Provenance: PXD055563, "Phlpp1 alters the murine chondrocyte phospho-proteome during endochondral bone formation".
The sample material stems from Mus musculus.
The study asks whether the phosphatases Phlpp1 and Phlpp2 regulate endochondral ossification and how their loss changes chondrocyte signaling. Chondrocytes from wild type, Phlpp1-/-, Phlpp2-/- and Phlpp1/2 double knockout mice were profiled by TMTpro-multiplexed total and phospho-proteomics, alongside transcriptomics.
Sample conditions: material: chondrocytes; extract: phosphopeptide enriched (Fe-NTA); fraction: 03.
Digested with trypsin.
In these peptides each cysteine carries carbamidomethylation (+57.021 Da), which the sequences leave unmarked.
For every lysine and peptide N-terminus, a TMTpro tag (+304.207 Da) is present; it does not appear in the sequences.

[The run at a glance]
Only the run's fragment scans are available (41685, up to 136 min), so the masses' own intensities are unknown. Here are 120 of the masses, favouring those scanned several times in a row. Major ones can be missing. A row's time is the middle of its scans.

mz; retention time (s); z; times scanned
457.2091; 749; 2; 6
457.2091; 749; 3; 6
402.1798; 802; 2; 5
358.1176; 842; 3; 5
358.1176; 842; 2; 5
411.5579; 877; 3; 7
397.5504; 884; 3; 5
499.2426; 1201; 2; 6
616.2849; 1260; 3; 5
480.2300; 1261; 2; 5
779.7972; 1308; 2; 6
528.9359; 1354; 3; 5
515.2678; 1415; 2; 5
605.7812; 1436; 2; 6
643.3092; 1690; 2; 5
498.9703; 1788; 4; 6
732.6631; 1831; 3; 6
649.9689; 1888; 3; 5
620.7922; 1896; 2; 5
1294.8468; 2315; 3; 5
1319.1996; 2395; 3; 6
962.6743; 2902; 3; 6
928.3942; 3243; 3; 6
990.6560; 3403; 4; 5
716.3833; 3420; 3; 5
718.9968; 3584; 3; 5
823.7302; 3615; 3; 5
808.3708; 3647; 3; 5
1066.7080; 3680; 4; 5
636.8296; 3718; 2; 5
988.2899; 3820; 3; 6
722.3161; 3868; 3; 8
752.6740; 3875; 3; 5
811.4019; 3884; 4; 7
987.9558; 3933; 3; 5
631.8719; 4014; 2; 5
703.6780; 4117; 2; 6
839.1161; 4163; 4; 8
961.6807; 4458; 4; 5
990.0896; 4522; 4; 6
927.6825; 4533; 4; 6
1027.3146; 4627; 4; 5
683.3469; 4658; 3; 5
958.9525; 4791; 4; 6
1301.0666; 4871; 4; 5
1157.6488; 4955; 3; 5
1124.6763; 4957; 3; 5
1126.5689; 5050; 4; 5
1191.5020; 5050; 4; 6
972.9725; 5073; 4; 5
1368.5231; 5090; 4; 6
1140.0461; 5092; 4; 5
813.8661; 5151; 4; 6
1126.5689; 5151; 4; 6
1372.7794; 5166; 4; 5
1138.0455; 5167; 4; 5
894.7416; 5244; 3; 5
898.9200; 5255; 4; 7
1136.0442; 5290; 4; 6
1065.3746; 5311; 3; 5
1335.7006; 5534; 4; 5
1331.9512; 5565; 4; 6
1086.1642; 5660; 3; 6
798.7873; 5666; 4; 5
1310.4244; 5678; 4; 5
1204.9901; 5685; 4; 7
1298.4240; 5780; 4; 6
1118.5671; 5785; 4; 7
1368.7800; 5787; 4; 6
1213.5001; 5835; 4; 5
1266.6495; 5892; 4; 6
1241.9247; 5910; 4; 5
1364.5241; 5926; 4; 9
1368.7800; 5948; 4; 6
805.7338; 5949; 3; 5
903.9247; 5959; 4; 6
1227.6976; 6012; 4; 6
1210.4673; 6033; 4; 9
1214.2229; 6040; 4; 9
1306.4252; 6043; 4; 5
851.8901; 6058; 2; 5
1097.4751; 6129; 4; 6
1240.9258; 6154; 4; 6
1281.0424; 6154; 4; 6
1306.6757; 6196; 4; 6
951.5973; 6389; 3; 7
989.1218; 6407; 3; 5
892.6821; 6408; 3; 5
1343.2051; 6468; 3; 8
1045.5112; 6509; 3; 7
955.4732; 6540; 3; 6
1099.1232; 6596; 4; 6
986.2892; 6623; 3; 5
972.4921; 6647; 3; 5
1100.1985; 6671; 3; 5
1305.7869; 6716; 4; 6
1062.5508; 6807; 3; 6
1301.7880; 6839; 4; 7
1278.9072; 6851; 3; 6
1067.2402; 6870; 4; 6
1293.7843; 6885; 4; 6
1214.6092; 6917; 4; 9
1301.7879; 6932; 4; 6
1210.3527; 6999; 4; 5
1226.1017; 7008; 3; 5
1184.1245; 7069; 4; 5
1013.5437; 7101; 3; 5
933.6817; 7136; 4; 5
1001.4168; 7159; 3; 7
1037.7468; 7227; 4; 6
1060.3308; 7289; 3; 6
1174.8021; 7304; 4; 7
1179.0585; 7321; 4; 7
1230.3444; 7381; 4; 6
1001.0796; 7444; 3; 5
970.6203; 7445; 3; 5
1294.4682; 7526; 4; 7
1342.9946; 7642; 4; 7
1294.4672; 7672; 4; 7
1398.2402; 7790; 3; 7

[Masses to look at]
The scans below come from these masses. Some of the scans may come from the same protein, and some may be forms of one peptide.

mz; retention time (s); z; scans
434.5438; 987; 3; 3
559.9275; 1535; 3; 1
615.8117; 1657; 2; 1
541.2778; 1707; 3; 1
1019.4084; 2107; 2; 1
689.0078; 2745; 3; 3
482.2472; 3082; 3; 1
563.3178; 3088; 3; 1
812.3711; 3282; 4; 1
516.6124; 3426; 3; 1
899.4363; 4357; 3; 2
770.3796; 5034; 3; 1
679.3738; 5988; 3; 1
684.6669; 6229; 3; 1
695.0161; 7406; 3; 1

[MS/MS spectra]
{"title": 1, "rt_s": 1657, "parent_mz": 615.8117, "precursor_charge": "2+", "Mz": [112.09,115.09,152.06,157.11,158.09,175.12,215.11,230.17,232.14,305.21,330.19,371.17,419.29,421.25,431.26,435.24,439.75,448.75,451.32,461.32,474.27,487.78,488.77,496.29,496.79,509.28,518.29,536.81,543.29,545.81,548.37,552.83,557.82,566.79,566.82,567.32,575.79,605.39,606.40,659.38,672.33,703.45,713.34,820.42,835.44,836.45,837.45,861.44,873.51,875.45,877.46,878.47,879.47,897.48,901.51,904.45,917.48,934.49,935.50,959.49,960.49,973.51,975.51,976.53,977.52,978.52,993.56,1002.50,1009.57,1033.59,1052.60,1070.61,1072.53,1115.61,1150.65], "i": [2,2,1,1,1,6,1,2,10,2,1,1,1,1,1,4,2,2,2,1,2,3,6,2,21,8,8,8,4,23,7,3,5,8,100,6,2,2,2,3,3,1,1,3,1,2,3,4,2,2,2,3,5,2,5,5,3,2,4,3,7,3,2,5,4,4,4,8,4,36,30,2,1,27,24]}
Possible peptides:
  RES[Phospho]IEGR - 0.99
Source protein: Lysine-specific demethylase 3B (Kdm3b, Q6ZPY7)
Annotation: 112.09: R-NH3 immonium | 157.11: y1-H2O | 158.09: y1-NH3 | 175.12: y1 | 215.11: y2-NH3 | 232.14: y2 | 305.21: whole tag | 461.32: b1 | 474.27: y4 | 543.29: y5-H3PO4 | 566.82: precursor-H3PO4(2+) | 659.38: b3-H3PO4 | 672.33: y6-H3PO4 | 901.51: b5-H3PO4

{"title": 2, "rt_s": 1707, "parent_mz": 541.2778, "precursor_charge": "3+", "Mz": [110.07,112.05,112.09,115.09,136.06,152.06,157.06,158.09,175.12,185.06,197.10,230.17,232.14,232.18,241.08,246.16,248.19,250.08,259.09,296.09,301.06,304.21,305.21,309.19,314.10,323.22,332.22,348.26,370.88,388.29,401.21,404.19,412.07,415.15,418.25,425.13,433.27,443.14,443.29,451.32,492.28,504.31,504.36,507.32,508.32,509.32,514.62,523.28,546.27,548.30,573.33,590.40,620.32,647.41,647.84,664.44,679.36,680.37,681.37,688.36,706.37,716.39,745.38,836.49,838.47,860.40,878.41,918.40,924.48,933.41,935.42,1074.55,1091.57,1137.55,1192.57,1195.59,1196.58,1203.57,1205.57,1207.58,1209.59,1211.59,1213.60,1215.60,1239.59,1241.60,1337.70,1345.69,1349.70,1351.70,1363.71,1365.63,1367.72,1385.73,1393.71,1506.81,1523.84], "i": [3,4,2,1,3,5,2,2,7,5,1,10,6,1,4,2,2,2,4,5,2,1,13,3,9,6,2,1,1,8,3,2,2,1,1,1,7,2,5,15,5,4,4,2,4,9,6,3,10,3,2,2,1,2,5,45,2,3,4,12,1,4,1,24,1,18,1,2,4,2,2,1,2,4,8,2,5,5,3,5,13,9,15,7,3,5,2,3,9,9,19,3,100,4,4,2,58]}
Possible peptides:
  QAS[Phospho]DGDGRK - 0.99
Source protein: Junctional cadherin 5-associated protein (Jcad, Q5DTX6)
Annotation: 112.09: R-NH3 immonium | 304.21: y2(2+) | 305.21: whole tag | 433.27: b1 | 451.32: y1 | 504.31: b2 | 573.33: b3-H3PO4 | 590.40: y2-NH3 | 647.41: y3-NH3 | 664.44: y3 | 688.36: b4-H3PO4 | 745.38: b5-H3PO4 | 836.49: y5 | 860.40: b6-H3PO4 | 1091.57: y8-H3PO4

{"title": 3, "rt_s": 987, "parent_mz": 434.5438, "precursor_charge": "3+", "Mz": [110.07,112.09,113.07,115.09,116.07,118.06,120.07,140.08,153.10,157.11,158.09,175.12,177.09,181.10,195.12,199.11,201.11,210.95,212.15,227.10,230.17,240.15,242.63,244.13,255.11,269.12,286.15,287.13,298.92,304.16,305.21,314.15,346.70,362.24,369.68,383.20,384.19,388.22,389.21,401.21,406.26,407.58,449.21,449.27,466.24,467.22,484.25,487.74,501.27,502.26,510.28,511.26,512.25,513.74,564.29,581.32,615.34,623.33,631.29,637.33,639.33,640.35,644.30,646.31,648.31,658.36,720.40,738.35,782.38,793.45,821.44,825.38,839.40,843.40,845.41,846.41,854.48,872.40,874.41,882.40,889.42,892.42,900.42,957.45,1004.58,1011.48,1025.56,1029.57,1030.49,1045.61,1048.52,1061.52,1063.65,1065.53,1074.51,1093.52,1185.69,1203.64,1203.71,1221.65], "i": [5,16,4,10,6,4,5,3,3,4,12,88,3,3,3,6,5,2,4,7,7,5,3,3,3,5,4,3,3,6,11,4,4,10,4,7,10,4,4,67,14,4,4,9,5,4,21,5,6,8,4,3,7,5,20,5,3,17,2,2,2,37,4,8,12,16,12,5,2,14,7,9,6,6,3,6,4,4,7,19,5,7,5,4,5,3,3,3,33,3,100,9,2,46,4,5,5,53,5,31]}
Possible peptides:
  GSDRT[Phospho]PER - 0.99
Source protein: Putative RNA-binding protein 15B (Rbm15b, Q6PHZ5)
Annotation: 112.09: R-NH3 immonium | 157.11: y1-H2O | 158.09: y1-NH3 | 175.12: y1 | 201.11: y3(2+) | 242.63: y4-H3PO4(2+) | 286.15: y2-H2O | 287.13: y2-NH3 | 304.16: y2 | 305.21: whole tag | 362.24: b1 | 383.20: y3-H2O | 384.19: y3-NH3 | 401.21: y3 | 449.27: b2 | 484.25: y4-H3PO4 | 564.29: b3 | 640.35: y5-H3PO4 | 720.40: b4

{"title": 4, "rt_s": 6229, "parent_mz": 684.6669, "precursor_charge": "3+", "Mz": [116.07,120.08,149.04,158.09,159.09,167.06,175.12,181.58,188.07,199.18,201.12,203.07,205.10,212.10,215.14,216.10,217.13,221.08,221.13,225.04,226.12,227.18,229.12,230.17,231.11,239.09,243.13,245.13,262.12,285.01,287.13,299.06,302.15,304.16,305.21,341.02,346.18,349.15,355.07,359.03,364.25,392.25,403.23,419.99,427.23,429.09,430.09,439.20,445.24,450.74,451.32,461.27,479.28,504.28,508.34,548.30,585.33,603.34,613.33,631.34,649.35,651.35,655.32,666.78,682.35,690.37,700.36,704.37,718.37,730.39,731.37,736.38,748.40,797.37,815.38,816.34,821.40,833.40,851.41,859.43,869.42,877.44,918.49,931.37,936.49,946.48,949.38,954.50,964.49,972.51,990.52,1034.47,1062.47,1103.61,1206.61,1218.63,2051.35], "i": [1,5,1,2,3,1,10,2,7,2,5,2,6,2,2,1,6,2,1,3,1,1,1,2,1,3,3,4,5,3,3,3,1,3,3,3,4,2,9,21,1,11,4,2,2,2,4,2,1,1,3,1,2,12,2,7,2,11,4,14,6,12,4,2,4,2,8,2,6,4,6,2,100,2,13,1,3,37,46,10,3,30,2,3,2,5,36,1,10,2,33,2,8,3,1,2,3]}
Possible peptides:
  SSS[Phospho]TSDILEPFTVER - 0.80
  SSST[Phospho]SDILEPFTVER - 0.10
Same sequence; the site is what is uncertain.
Source protein: Ral GTPase activating protein, alpha subunit 1 (Ralgapa1, A0A2I3BRX9)
Annotation for the first candidate: 120.08: F immonium | 158.09: y1-NH3 | 175.12: y1 | 199.18: internal IL-CO | 201.12: internal TV | 203.07: internal SD | 215.14: internal LE-CO | 217.13: internal PF-CO | 227.18: internal IL | 229.12: internal DI | 243.13: internal LE | 245.13: internal PF | 287.13: y2-NH3 | 304.16: y2 | 305.21: whole tag | 346.18: internal PFT | 364.25: a1 | 392.25: b1 | 403.23: y3 | 445.24: internal PFTV | 461.27: b2-H2O | 479.28: b2 | 504.28: y4 | 548.30: b3-H3PO4 | 649.35: b4-H3PO4 | 651.35: y5 | 730.39: y6-H2O | 731.37: y6-NH3 | 736.38: b5-H3PO4 | 748.40: y6 | 816.34: b5-H2O | 851.41: b6-H3PO4 | 859.43: y7-H2O | 877.44: y7 | 931.37: b6-H2O | 949.38: b6 | 964.49: b7-H3PO4 | 972.51: y8-H2O | 990.52: y8 | 1034.47: a7 | 1062.47: b7 | 1103.61: y9 | 1206.61: b9-H3PO4 | 1218.63: y10

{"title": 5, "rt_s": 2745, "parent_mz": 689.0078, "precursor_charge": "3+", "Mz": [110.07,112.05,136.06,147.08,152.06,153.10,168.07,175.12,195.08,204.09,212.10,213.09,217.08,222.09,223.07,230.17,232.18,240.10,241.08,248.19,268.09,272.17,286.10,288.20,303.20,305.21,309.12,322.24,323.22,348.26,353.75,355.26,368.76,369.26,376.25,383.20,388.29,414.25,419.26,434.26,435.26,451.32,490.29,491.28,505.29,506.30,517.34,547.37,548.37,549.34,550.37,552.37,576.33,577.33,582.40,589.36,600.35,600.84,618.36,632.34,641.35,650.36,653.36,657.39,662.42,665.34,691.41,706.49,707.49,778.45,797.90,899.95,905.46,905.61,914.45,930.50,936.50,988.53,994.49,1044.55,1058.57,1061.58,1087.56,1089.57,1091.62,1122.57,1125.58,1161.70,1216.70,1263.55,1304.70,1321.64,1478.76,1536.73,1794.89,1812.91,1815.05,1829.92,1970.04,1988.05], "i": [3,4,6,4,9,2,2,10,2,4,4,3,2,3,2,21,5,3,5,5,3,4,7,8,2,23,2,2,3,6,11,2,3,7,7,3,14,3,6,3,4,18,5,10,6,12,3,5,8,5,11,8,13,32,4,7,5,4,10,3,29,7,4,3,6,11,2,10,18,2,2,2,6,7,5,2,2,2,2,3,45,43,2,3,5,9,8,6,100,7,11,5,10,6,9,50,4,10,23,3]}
Possible peptides: none found

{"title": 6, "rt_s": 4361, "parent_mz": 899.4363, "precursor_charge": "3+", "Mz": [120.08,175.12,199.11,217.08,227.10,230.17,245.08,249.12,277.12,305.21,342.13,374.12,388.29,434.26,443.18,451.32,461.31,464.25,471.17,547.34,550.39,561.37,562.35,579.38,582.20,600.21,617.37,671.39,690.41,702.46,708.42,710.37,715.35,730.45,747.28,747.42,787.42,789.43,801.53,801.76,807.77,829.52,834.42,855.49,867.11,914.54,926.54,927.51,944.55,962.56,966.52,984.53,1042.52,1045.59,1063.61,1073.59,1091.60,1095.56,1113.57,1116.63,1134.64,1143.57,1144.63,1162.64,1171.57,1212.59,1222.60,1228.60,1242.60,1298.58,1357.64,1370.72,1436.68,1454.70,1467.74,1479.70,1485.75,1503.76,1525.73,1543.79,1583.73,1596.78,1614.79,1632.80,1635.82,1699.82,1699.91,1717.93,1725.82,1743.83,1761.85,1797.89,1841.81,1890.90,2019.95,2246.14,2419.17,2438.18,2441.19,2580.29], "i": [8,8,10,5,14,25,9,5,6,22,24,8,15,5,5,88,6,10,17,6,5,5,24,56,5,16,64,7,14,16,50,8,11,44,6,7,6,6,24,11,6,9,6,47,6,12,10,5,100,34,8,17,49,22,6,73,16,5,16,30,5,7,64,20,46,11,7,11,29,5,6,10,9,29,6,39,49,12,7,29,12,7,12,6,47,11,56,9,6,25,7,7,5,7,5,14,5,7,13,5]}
Possible peptides:
  RSS[Phospho]LVDEAPEDEEFEQK - 0.60
  RS[Phospho]SLVDEAPEDEEFEQK - 0.35
Same sequence; the site is what is uncertain.
Source protein: Pericentriolar material 1 protein (Pcm1, Q9R0L6)
Annotation for the first candidate: 120.08: F immonium | 199.11: internal PE-CO | 217.08: internal DE-CO | 227.10: internal PE | 245.08: internal DE | 249.12: internal EF-CO | 277.12: internal EF | 305.21: whole tag | 342.13: internal PED | 374.12: internal EDE | 451.32: y1 | 461.31: b1 | 464.25: b5(2+) | 471.17: internal PEDE | 561.37: y2-H2O | 562.35: y2-NH3 | 579.38: y2 | 600.21: internal PEDEE | 617.37: b3-H3PO4 | 690.41: y3-H2O | 708.42: y3 | 715.35: b3 | 730.45: b4-H3PO4 | 747.28: internal PEDEEF | 829.52: b5-H3PO4 | 855.49: y4 | 927.51: b5 | 944.55: b6-H3PO4 | 966.52: y5-H2O | 984.53: y5 | 1042.52: b6 | 1073.59: b7-H3PO4 | 1095.56: y6-H2O | 1113.57: y6 | 1143.57: a7 | 1144.63: b8-H3PO4 | 1171.57: b7 | 1228.60: y7 | 1242.60: b8 | 1357.64: y8 | 1370.72: b10-H3PO4 | 1436.68: y9-H2O | 1454.70: y9 | 1485.75: b11-H3PO4 | 1525.73: y10 | 1583.73: b11 | 1614.79: b12-H3PO4 | 1743.83: b13-H3PO4 | 1841.81: b13 | 1890.90: b14-H3PO4 | 2019.95: b15-H3PO4

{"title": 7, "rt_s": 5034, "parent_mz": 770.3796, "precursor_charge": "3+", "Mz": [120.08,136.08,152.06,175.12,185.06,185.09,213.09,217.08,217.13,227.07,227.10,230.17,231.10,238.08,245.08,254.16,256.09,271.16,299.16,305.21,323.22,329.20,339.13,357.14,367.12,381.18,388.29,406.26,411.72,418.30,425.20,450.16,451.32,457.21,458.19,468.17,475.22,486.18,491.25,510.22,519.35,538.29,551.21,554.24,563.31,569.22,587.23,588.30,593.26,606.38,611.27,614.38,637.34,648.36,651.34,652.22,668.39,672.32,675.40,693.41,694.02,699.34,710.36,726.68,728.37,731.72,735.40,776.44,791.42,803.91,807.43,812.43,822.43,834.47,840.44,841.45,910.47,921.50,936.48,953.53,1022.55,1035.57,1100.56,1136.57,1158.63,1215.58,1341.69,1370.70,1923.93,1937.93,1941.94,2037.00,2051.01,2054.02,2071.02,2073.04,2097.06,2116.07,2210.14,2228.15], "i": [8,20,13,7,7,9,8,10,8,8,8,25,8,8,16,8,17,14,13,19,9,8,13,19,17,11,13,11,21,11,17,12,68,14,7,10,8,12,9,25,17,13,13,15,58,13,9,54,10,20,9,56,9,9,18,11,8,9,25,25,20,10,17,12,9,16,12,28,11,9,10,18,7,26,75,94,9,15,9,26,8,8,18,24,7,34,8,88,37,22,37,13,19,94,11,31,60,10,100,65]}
Possible peptides:
  SGQASPSRPES[Phospho]PRPPFDL - 0.90
Source protein: Isoform 4 of Dynamin-1 (Dnm1, P39053-4) (or a close relative)
Annotation: 120.08: F immonium | 305.21: whole tag | 491.25: y4 | 538.29: b8(2+) | 588.30: y5 | 648.36: b4 | 651.34: b10(2+) | 735.40: b5 | 812.43: b13-H3PO4(2+) | 841.45: y7 | 910.47: y8-H3PO4 | 1136.57: y10-H3PO4 | 1370.70: b11-H3PO4

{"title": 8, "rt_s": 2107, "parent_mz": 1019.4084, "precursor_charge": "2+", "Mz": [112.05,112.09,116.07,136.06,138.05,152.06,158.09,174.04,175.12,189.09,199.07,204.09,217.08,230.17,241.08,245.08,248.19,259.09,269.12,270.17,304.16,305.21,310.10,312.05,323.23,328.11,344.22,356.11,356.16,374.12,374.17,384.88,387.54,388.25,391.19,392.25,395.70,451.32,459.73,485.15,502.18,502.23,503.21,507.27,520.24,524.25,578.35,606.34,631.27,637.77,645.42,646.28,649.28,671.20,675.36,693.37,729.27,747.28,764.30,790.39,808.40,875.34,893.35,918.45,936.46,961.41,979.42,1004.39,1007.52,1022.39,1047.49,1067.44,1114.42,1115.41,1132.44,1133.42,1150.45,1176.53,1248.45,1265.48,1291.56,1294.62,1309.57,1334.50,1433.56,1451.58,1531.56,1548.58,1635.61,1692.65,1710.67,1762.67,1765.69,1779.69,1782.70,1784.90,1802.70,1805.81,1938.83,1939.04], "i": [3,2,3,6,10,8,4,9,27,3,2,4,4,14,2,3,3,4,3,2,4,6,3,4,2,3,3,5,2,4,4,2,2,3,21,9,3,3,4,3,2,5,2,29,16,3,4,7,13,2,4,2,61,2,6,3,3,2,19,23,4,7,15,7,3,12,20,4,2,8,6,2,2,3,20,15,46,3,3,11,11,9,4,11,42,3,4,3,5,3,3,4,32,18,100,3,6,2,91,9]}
Possible peptides:
  SDVS[Phospho]DQEEDEESER - 0.99
Source protein: Pericentriolar material 1 protein (Pcm1, Q9R0L6)
Annotation: 112.09: R-NH3 immonium | 158.09: y1-NH3 | 175.12: y1 | 189.09: internal ES-CO | 199.07: internal ES-H2O | 217.08: internal ES | 241.08: internal EE-H2O | 245.08: internal ED | 259.09: internal EE | 304.16: y2 | 305.21: whole tag | 356.11: internal EED-H2O | 374.12: internal EED | 374.17: y3-NH3 | 391.19: y3 | 392.25: b1 | 502.18: internal DQEE | 502.23: y4-H2O | 503.21: y4-NH3 | 507.27: b2 | 520.24: y4 | 578.35: a3 | 606.34: b3 | 631.27: y5-H2O | 649.28: y5 | 675.36: b4-H3PO4 | 747.28: y6-NH3 | 764.30: y6 | 790.39: b5-H3PO4 | 875.34: y7-H2O | 893.35: y7 | 918.45: b6-H3PO4 | 1004.39: y8-H2O | 1022.39: y8 | 1047.49: b7-H3PO4 | 1132.44: y9-H2O | 1133.42: y9-NH3 | 1150.45: y9 | 1176.53: b8-H3PO4 | 1248.45: y10-NH3 | 1265.48: y10 | 1291.56: b9-H3PO4 | 1334.50: y11-H3PO4 | 1433.56: y12-H3PO4 | 1548.58: y13-H3PO4

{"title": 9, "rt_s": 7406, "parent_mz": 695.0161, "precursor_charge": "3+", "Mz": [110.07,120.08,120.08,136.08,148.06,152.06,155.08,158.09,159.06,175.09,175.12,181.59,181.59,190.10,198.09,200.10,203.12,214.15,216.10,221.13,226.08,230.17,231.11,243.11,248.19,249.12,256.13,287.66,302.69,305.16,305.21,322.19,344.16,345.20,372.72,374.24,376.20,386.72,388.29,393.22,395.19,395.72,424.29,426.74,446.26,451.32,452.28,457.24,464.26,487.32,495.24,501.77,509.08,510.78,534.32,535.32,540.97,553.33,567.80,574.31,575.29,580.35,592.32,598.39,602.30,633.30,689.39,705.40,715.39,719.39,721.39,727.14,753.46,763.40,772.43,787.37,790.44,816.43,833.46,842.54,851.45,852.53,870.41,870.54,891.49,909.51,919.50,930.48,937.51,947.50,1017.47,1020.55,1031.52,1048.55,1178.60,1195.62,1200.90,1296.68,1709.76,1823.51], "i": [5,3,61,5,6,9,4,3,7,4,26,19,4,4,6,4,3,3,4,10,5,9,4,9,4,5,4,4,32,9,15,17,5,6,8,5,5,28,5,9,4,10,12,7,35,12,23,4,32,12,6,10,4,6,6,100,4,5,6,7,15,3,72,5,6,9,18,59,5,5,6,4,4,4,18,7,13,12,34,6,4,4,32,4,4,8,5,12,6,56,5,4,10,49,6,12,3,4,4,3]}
Possible peptides:
  FT[Phospho]PGTFTNQIQAAFR - 0.99
Source protein: Small ribosomal subunit protein uS2 (Rpsa, P14206)
Annotation: 120.08: F immonium | 155.08: internal PG | 158.09: y1-NH3 | 175.12: y1 | 198.09: internal TN-H2O | 200.10: internal QA | 216.10: internal TN | 221.13: internal TF-CO | 231.11: internal TF-H2O | 243.11: internal NQ | 249.12: internal TF | 256.13: internal PGT | 305.16: y2-NH3 | 305.21: whole tag | 322.19: y2 | 344.16: internal TNQ | 376.20: y3-NH3 | 393.22: y3 | 424.29: a1 | 452.28: b1 | 457.24: internal TNQI | 464.26: y4 | 535.32: b2-H3PO4 | 575.29: y5-NH3 | 592.32: y5 | 633.30: b2 | 689.39: b4-H3PO4 | 705.40: y6 | 787.37: b4 | 790.44: b5-H3PO4 | 816.43: y7-NH3 | 833.46: y7 | 870.41: b5-H2O | 930.48: y8-NH3 | 937.51: b6-H3PO4 | 947.50: y8 | 1017.47: b6-H2O | 1031.52: y9-NH3 | 1048.55: y9 | 1178.60: y10-NH3 | 1195.62: y10 | 1296.68: y11

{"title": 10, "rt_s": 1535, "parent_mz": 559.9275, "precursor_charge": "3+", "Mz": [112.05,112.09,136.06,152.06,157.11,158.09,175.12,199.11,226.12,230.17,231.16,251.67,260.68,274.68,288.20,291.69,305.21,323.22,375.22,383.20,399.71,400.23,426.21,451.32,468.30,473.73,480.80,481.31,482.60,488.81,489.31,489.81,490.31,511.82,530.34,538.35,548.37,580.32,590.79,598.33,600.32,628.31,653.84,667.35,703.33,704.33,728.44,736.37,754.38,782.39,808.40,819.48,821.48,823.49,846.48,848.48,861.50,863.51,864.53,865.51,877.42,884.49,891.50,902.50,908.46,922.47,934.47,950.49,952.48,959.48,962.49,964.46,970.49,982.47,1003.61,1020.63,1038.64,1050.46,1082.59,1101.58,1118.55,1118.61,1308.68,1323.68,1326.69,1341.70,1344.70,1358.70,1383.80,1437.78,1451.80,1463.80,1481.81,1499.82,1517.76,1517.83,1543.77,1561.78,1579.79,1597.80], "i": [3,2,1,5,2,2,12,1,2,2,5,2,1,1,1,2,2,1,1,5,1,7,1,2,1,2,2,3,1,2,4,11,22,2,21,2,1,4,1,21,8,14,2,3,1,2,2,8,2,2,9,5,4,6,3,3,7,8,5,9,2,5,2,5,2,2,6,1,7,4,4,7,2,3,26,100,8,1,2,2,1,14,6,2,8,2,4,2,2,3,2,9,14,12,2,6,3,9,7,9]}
Possible peptides:
  RS[Phospho]PTSS[Phospho]PTPQR - 0.85
  RS[Phospho]PTS[Phospho]SPTPQR - 0.05
  RS[Phospho]PTSSPT[Phospho]PQR - 0.05
Same sequence; the site is what is uncertain.
Source protein: Isoform 4 of Dynamin-1 (Dnm1, P39053-4) (or a close relative)
Annotation for the first candidate: 112.09: R-NH3 immonium | 157.11: y1-H2O | 158.09: y1-NH3 | 175.12: y1 | 231.16: b1(2+) | 305.21: whole tag | 383.20: y3-NH3 | 400.23: y3 | 530.34: b2-H3PO4 | 580.32: y5-H2O | 590.79: b8-H3PO4(2+) | 598.33: y5 | 600.32: a2 | 628.31: b2 | 667.35: y6-H3PO4 | 728.44: b4-H3PO4 | 754.38: y7-H3PO4 | 808.40: b4-H2O | 952.48: y9-H3PO4 | 982.47: b6-H3PO4 | 1050.46: y9

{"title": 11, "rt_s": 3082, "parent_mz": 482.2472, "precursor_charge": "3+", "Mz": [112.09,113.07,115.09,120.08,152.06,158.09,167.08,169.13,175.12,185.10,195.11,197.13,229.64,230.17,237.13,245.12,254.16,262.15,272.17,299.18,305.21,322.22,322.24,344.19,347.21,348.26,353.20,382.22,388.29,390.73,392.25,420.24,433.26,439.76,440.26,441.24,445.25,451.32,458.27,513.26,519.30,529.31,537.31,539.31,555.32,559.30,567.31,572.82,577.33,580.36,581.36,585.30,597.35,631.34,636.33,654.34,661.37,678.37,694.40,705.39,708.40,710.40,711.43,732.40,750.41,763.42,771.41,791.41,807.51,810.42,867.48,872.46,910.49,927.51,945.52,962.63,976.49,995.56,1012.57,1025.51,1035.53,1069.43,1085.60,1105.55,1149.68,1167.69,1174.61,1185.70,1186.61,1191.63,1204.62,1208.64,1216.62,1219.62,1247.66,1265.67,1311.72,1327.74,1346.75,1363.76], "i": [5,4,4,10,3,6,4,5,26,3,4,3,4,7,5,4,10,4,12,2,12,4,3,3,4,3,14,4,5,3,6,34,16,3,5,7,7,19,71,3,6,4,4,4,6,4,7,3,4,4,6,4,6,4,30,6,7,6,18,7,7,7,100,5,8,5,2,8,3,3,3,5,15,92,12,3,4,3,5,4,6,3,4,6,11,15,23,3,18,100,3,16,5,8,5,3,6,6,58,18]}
Possible peptides:
  DFS[Phospho]PRPVSR - 0.99
Source protein: Junctional cadherin 5-associated protein (Jcad, Q5DTX6)
Annotation: 112.09: R-NH3 immonium | 120.08: F immonium | 158.09: y1-NH3 | 169.13: internal PV-CO | 175.12: y1 | 197.13: internal PV | 229.64: y4(2+) | 245.12: y2-NH3 | 254.16: internal PR | 262.15: y2 | 299.18: y5-NH3(2+) | 305.21: whole tag | 344.19: y3-NH3 | 347.21: y6-H2O(2+) | 390.73: y7-H3PO4(2+) | 392.25: a1 | 420.24: b1 | 440.26: y4-H2O | 441.24: y4-NH3 | 445.25: b5-H3PO4(2+) | 458.27: y4 | 537.31: internal PRPVS | 539.31: a2 | 567.31: b2 | 597.35: y5-NH3 | 636.33: b3-H3PO4 | 694.40: y6-NH3 | 711.43: y6 | 927.51: y8-H3PO4 | 1085.60: b7-H3PO4

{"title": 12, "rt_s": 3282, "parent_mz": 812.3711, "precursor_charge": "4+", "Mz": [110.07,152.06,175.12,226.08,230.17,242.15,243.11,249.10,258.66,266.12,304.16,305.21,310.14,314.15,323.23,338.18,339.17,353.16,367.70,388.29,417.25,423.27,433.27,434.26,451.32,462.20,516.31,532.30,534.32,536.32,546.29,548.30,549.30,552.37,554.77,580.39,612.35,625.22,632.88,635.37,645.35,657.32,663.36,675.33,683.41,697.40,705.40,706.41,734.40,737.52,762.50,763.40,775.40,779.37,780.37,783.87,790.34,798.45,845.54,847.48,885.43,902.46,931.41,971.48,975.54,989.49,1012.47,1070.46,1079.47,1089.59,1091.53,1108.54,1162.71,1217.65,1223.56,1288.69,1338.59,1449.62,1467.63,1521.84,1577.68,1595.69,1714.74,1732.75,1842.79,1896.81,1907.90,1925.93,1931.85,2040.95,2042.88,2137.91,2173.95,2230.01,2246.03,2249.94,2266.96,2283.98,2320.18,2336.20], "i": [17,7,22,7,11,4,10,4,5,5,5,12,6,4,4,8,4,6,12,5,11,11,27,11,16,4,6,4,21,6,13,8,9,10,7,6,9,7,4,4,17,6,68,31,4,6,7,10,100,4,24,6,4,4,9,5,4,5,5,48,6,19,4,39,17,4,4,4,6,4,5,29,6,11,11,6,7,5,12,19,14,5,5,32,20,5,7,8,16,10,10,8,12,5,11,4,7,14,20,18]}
Possible peptides:
  QTEALQNQAQHQEDDHS[Phospho]QVEELER - 0.99
Source protein: Pyridoxal-dependent decarboxylase domain-containing protein 1 (Pdxdc1, Q99K01)
Annotation: 110.07: H immonium | 175.12: y1 | 242.15: internal LQ | 243.11: internal QN | 266.12: internal QH | 304.16: y2 | 305.21: whole tag | 314.15: internal NQA | 417.25: y3 | 433.27: b1 | 516.31: b2-H2O | 534.32: b2 | 546.29: y4 | 554.77: y9-H3PO4(2+) | 635.37: a3 | 645.35: b3-H2O | 657.32: y5-H2O | 663.36: b3 | 675.33: y5 | 706.41: a4 | 734.40: b4 | 847.48: b5 | 885.43: y7-NH3 | 902.46: y7 | 971.48: y8-H3PO4 | 975.54: b6 | 1012.47: b15-NH3(2+) | 1089.59: b7 | 1108.54: y9-H3PO4 | 1217.65: b8 | 1223.56: y10-H3PO4 | 1288.69: b9 | 1338.59: y11-H3PO4 | 1467.63: y12-H3PO4 | 1595.69: y13-H3PO4 | 1732.75: y14-H3PO4 | 1907.90: b14-H2O | 1925.93: b14 | 1931.85: y16-H3PO4 | 2040.95: b15 | 2173.95: y18-H3PO4

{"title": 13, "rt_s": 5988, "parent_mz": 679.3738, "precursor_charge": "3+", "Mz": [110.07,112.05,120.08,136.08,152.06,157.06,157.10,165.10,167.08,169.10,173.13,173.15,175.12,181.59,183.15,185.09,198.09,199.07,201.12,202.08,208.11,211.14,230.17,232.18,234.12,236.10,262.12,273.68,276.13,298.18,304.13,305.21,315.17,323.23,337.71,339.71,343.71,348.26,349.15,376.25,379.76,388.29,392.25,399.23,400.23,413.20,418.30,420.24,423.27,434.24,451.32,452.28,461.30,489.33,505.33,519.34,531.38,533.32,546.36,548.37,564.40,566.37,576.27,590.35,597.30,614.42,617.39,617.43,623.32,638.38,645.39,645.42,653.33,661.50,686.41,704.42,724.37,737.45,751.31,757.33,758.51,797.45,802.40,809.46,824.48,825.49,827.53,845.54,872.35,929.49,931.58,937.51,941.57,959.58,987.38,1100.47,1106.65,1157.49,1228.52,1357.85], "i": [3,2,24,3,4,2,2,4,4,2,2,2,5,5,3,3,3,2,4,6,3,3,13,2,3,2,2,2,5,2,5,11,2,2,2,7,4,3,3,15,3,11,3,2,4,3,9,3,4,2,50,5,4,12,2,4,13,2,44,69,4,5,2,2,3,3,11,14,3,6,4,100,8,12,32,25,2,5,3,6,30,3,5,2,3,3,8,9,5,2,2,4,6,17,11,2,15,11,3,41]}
Possible peptides:
  ALGVISNFQSS[Phospho]PK - 0.90
  ALGVISNFQS[Phospho]SPK - 0.05
Same sequence; the site is what is uncertain.
Source protein: Transmembrane and coiled-coil domains protein 1 (Tmcc1, Q69ZZ6)
Annotation for the first candidate: 120.08: F immonium | 157.10: internal GV | 173.13: internal IS-CO | 201.12: internal IS | 202.08: internal SN | 234.12: internal NF-CO | 262.12: internal NF | 276.13: internal FQ | 305.21: whole tag | 315.17: internal ISN | 348.26: a1 | 349.15: internal SNF | 376.25: b1 | 451.32: y1 | 489.33: b2 | 546.36: b3 | 548.37: y2 | 617.39: y3-H3PO4 | 617.43: a4 | 645.42: b4 | 704.42: y4-H3PO4 | 758.51: b5 | 802.40: y4 | 827.53: b6-H2O | 845.54: b6 | 931.58: a7 | 941.57: b7-H2O | 959.58: b7 | 1106.65: b8

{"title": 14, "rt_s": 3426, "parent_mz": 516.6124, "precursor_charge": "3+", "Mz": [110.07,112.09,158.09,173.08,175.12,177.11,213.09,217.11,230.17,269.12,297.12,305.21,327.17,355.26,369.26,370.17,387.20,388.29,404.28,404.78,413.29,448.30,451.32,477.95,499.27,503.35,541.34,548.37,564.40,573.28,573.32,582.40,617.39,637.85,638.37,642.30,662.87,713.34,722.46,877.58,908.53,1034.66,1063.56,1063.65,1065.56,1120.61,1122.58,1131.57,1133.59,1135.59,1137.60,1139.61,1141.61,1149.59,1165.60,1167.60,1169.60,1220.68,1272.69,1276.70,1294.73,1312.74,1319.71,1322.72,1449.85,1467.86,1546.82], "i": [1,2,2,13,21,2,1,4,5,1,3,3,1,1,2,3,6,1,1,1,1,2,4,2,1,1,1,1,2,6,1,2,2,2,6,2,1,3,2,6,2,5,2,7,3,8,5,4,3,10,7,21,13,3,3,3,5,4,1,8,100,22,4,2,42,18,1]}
Possible peptides:
  KAS[Phospho]WPDR - 0.90
Source protein: HAUS augmin-like complex subunit 8 (Haus8, Q99L00)
Annotation: 112.09: R-NH3 immonium | 158.09: y1-NH3 | 175.12: y1 | 305.21: whole tag | 369.26: b1(2+) | 370.17: y3-NH3 | 387.20: y3 | 404.78: b2(2+) | 573.28: y4 | 638.37: b6-H3PO4(2+) | 642.30: y5-H3PO4 | 713.34: y6-H3PO4 | 877.58: b3-H3PO4 | 1063.65: b4-H3PO4

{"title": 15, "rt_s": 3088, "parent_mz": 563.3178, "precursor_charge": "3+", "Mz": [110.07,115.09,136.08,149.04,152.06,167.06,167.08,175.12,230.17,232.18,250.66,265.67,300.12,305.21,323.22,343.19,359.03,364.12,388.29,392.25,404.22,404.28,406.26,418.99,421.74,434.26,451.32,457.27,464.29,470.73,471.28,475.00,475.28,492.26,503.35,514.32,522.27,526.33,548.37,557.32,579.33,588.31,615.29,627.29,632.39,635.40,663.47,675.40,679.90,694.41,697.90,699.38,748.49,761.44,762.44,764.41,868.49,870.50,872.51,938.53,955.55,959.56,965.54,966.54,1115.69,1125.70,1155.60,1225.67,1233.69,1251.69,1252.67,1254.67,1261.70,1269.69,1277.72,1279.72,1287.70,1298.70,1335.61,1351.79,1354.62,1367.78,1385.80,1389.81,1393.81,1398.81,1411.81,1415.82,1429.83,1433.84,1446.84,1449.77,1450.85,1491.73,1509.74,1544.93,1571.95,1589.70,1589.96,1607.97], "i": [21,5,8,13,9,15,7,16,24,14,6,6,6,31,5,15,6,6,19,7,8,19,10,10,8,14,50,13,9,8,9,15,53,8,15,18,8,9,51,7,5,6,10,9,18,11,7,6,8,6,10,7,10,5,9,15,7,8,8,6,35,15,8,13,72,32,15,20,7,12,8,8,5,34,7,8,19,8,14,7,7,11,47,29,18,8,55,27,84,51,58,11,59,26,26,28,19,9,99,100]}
Possible peptides:
  TS[Phospho]PNRLSPK - 0.99
Source protein: Zinc phosphodiesterase ELAC protein 2 (Elac2, Q80Y81)
Annotation: 305.21: whole tag | 406.26: b1 | 421.74: b5-H3PO4(2+) | 451.32: y1 | 470.73: b5(2+) | 475.28: b2-H3PO4 | 548.37: y2 | 557.32: precursor-H2O(3+) | 635.40: y3 | 748.49: y4 | 1115.69: y7

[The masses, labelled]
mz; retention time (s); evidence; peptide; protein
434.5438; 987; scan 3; GSDRT[Phospho]PER; Rbm15b
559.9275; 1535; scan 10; RS[Phospho]PTSS[Phospho]PTPQR (site uncertain); Dnm1 (or a close relative)
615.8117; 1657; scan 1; RES[Phospho]IEGR; Kdm3b
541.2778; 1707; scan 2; QAS[Phospho]DGDGRK; Jcad
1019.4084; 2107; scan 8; SDVS[Phospho]DQEEDEESER; Pcm1
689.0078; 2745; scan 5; unlabelled; -
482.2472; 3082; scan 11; DFS[Phospho]PRPVSR; Jcad
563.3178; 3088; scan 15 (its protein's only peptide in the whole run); TS[Phospho]PNRLSPK; Elac2 (rests on one peptide)
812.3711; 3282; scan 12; QTEALQNQAQHQEDDHS[Phospho]QVEELER; Pdxdc1
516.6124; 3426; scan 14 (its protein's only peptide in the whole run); KAS[Phospho]WPDR; Haus8 (rests on one peptide)
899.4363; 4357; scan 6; RSS[Phospho]LVDEAPEDEEFEQK (site uncertain); Pcm1
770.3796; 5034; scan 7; SGQASPSRPES[Phospho]PRPPFDL; Dnm1 (or a close relative)
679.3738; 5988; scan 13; ALGVISNFQSS[Phospho]PK (site uncertain); Tmcc1
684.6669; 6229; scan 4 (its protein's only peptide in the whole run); SSS[Phospho]TSDILEPFTVER (site uncertain); Ralgapa1 (rests on one peptide)
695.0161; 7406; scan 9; FT[Phospho]PGTFTNQIQAAFR; Rpsa

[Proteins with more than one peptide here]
- Scans 2 and 11: 2 peptides of Junctional cadherin 5-associated protein (Jcad, Q5DTX6). These scans cover residues 191-199 and 952-960 of its 1320 residues.
- Scans 6 and 8: 2 peptides of Pericentriolar material 1 protein (Pcm1, Q9R0L6). These scans cover residues 643-659 and 1766-1779 of its 2025 residues.
- Scans 7 and 10: 2 peptides of Isoform 4 of Dynamin-1 (Dnm1, P39053-4). These scans cover residues 773-783 and 847-864 of its 864 residues. Each could also come from a close relative.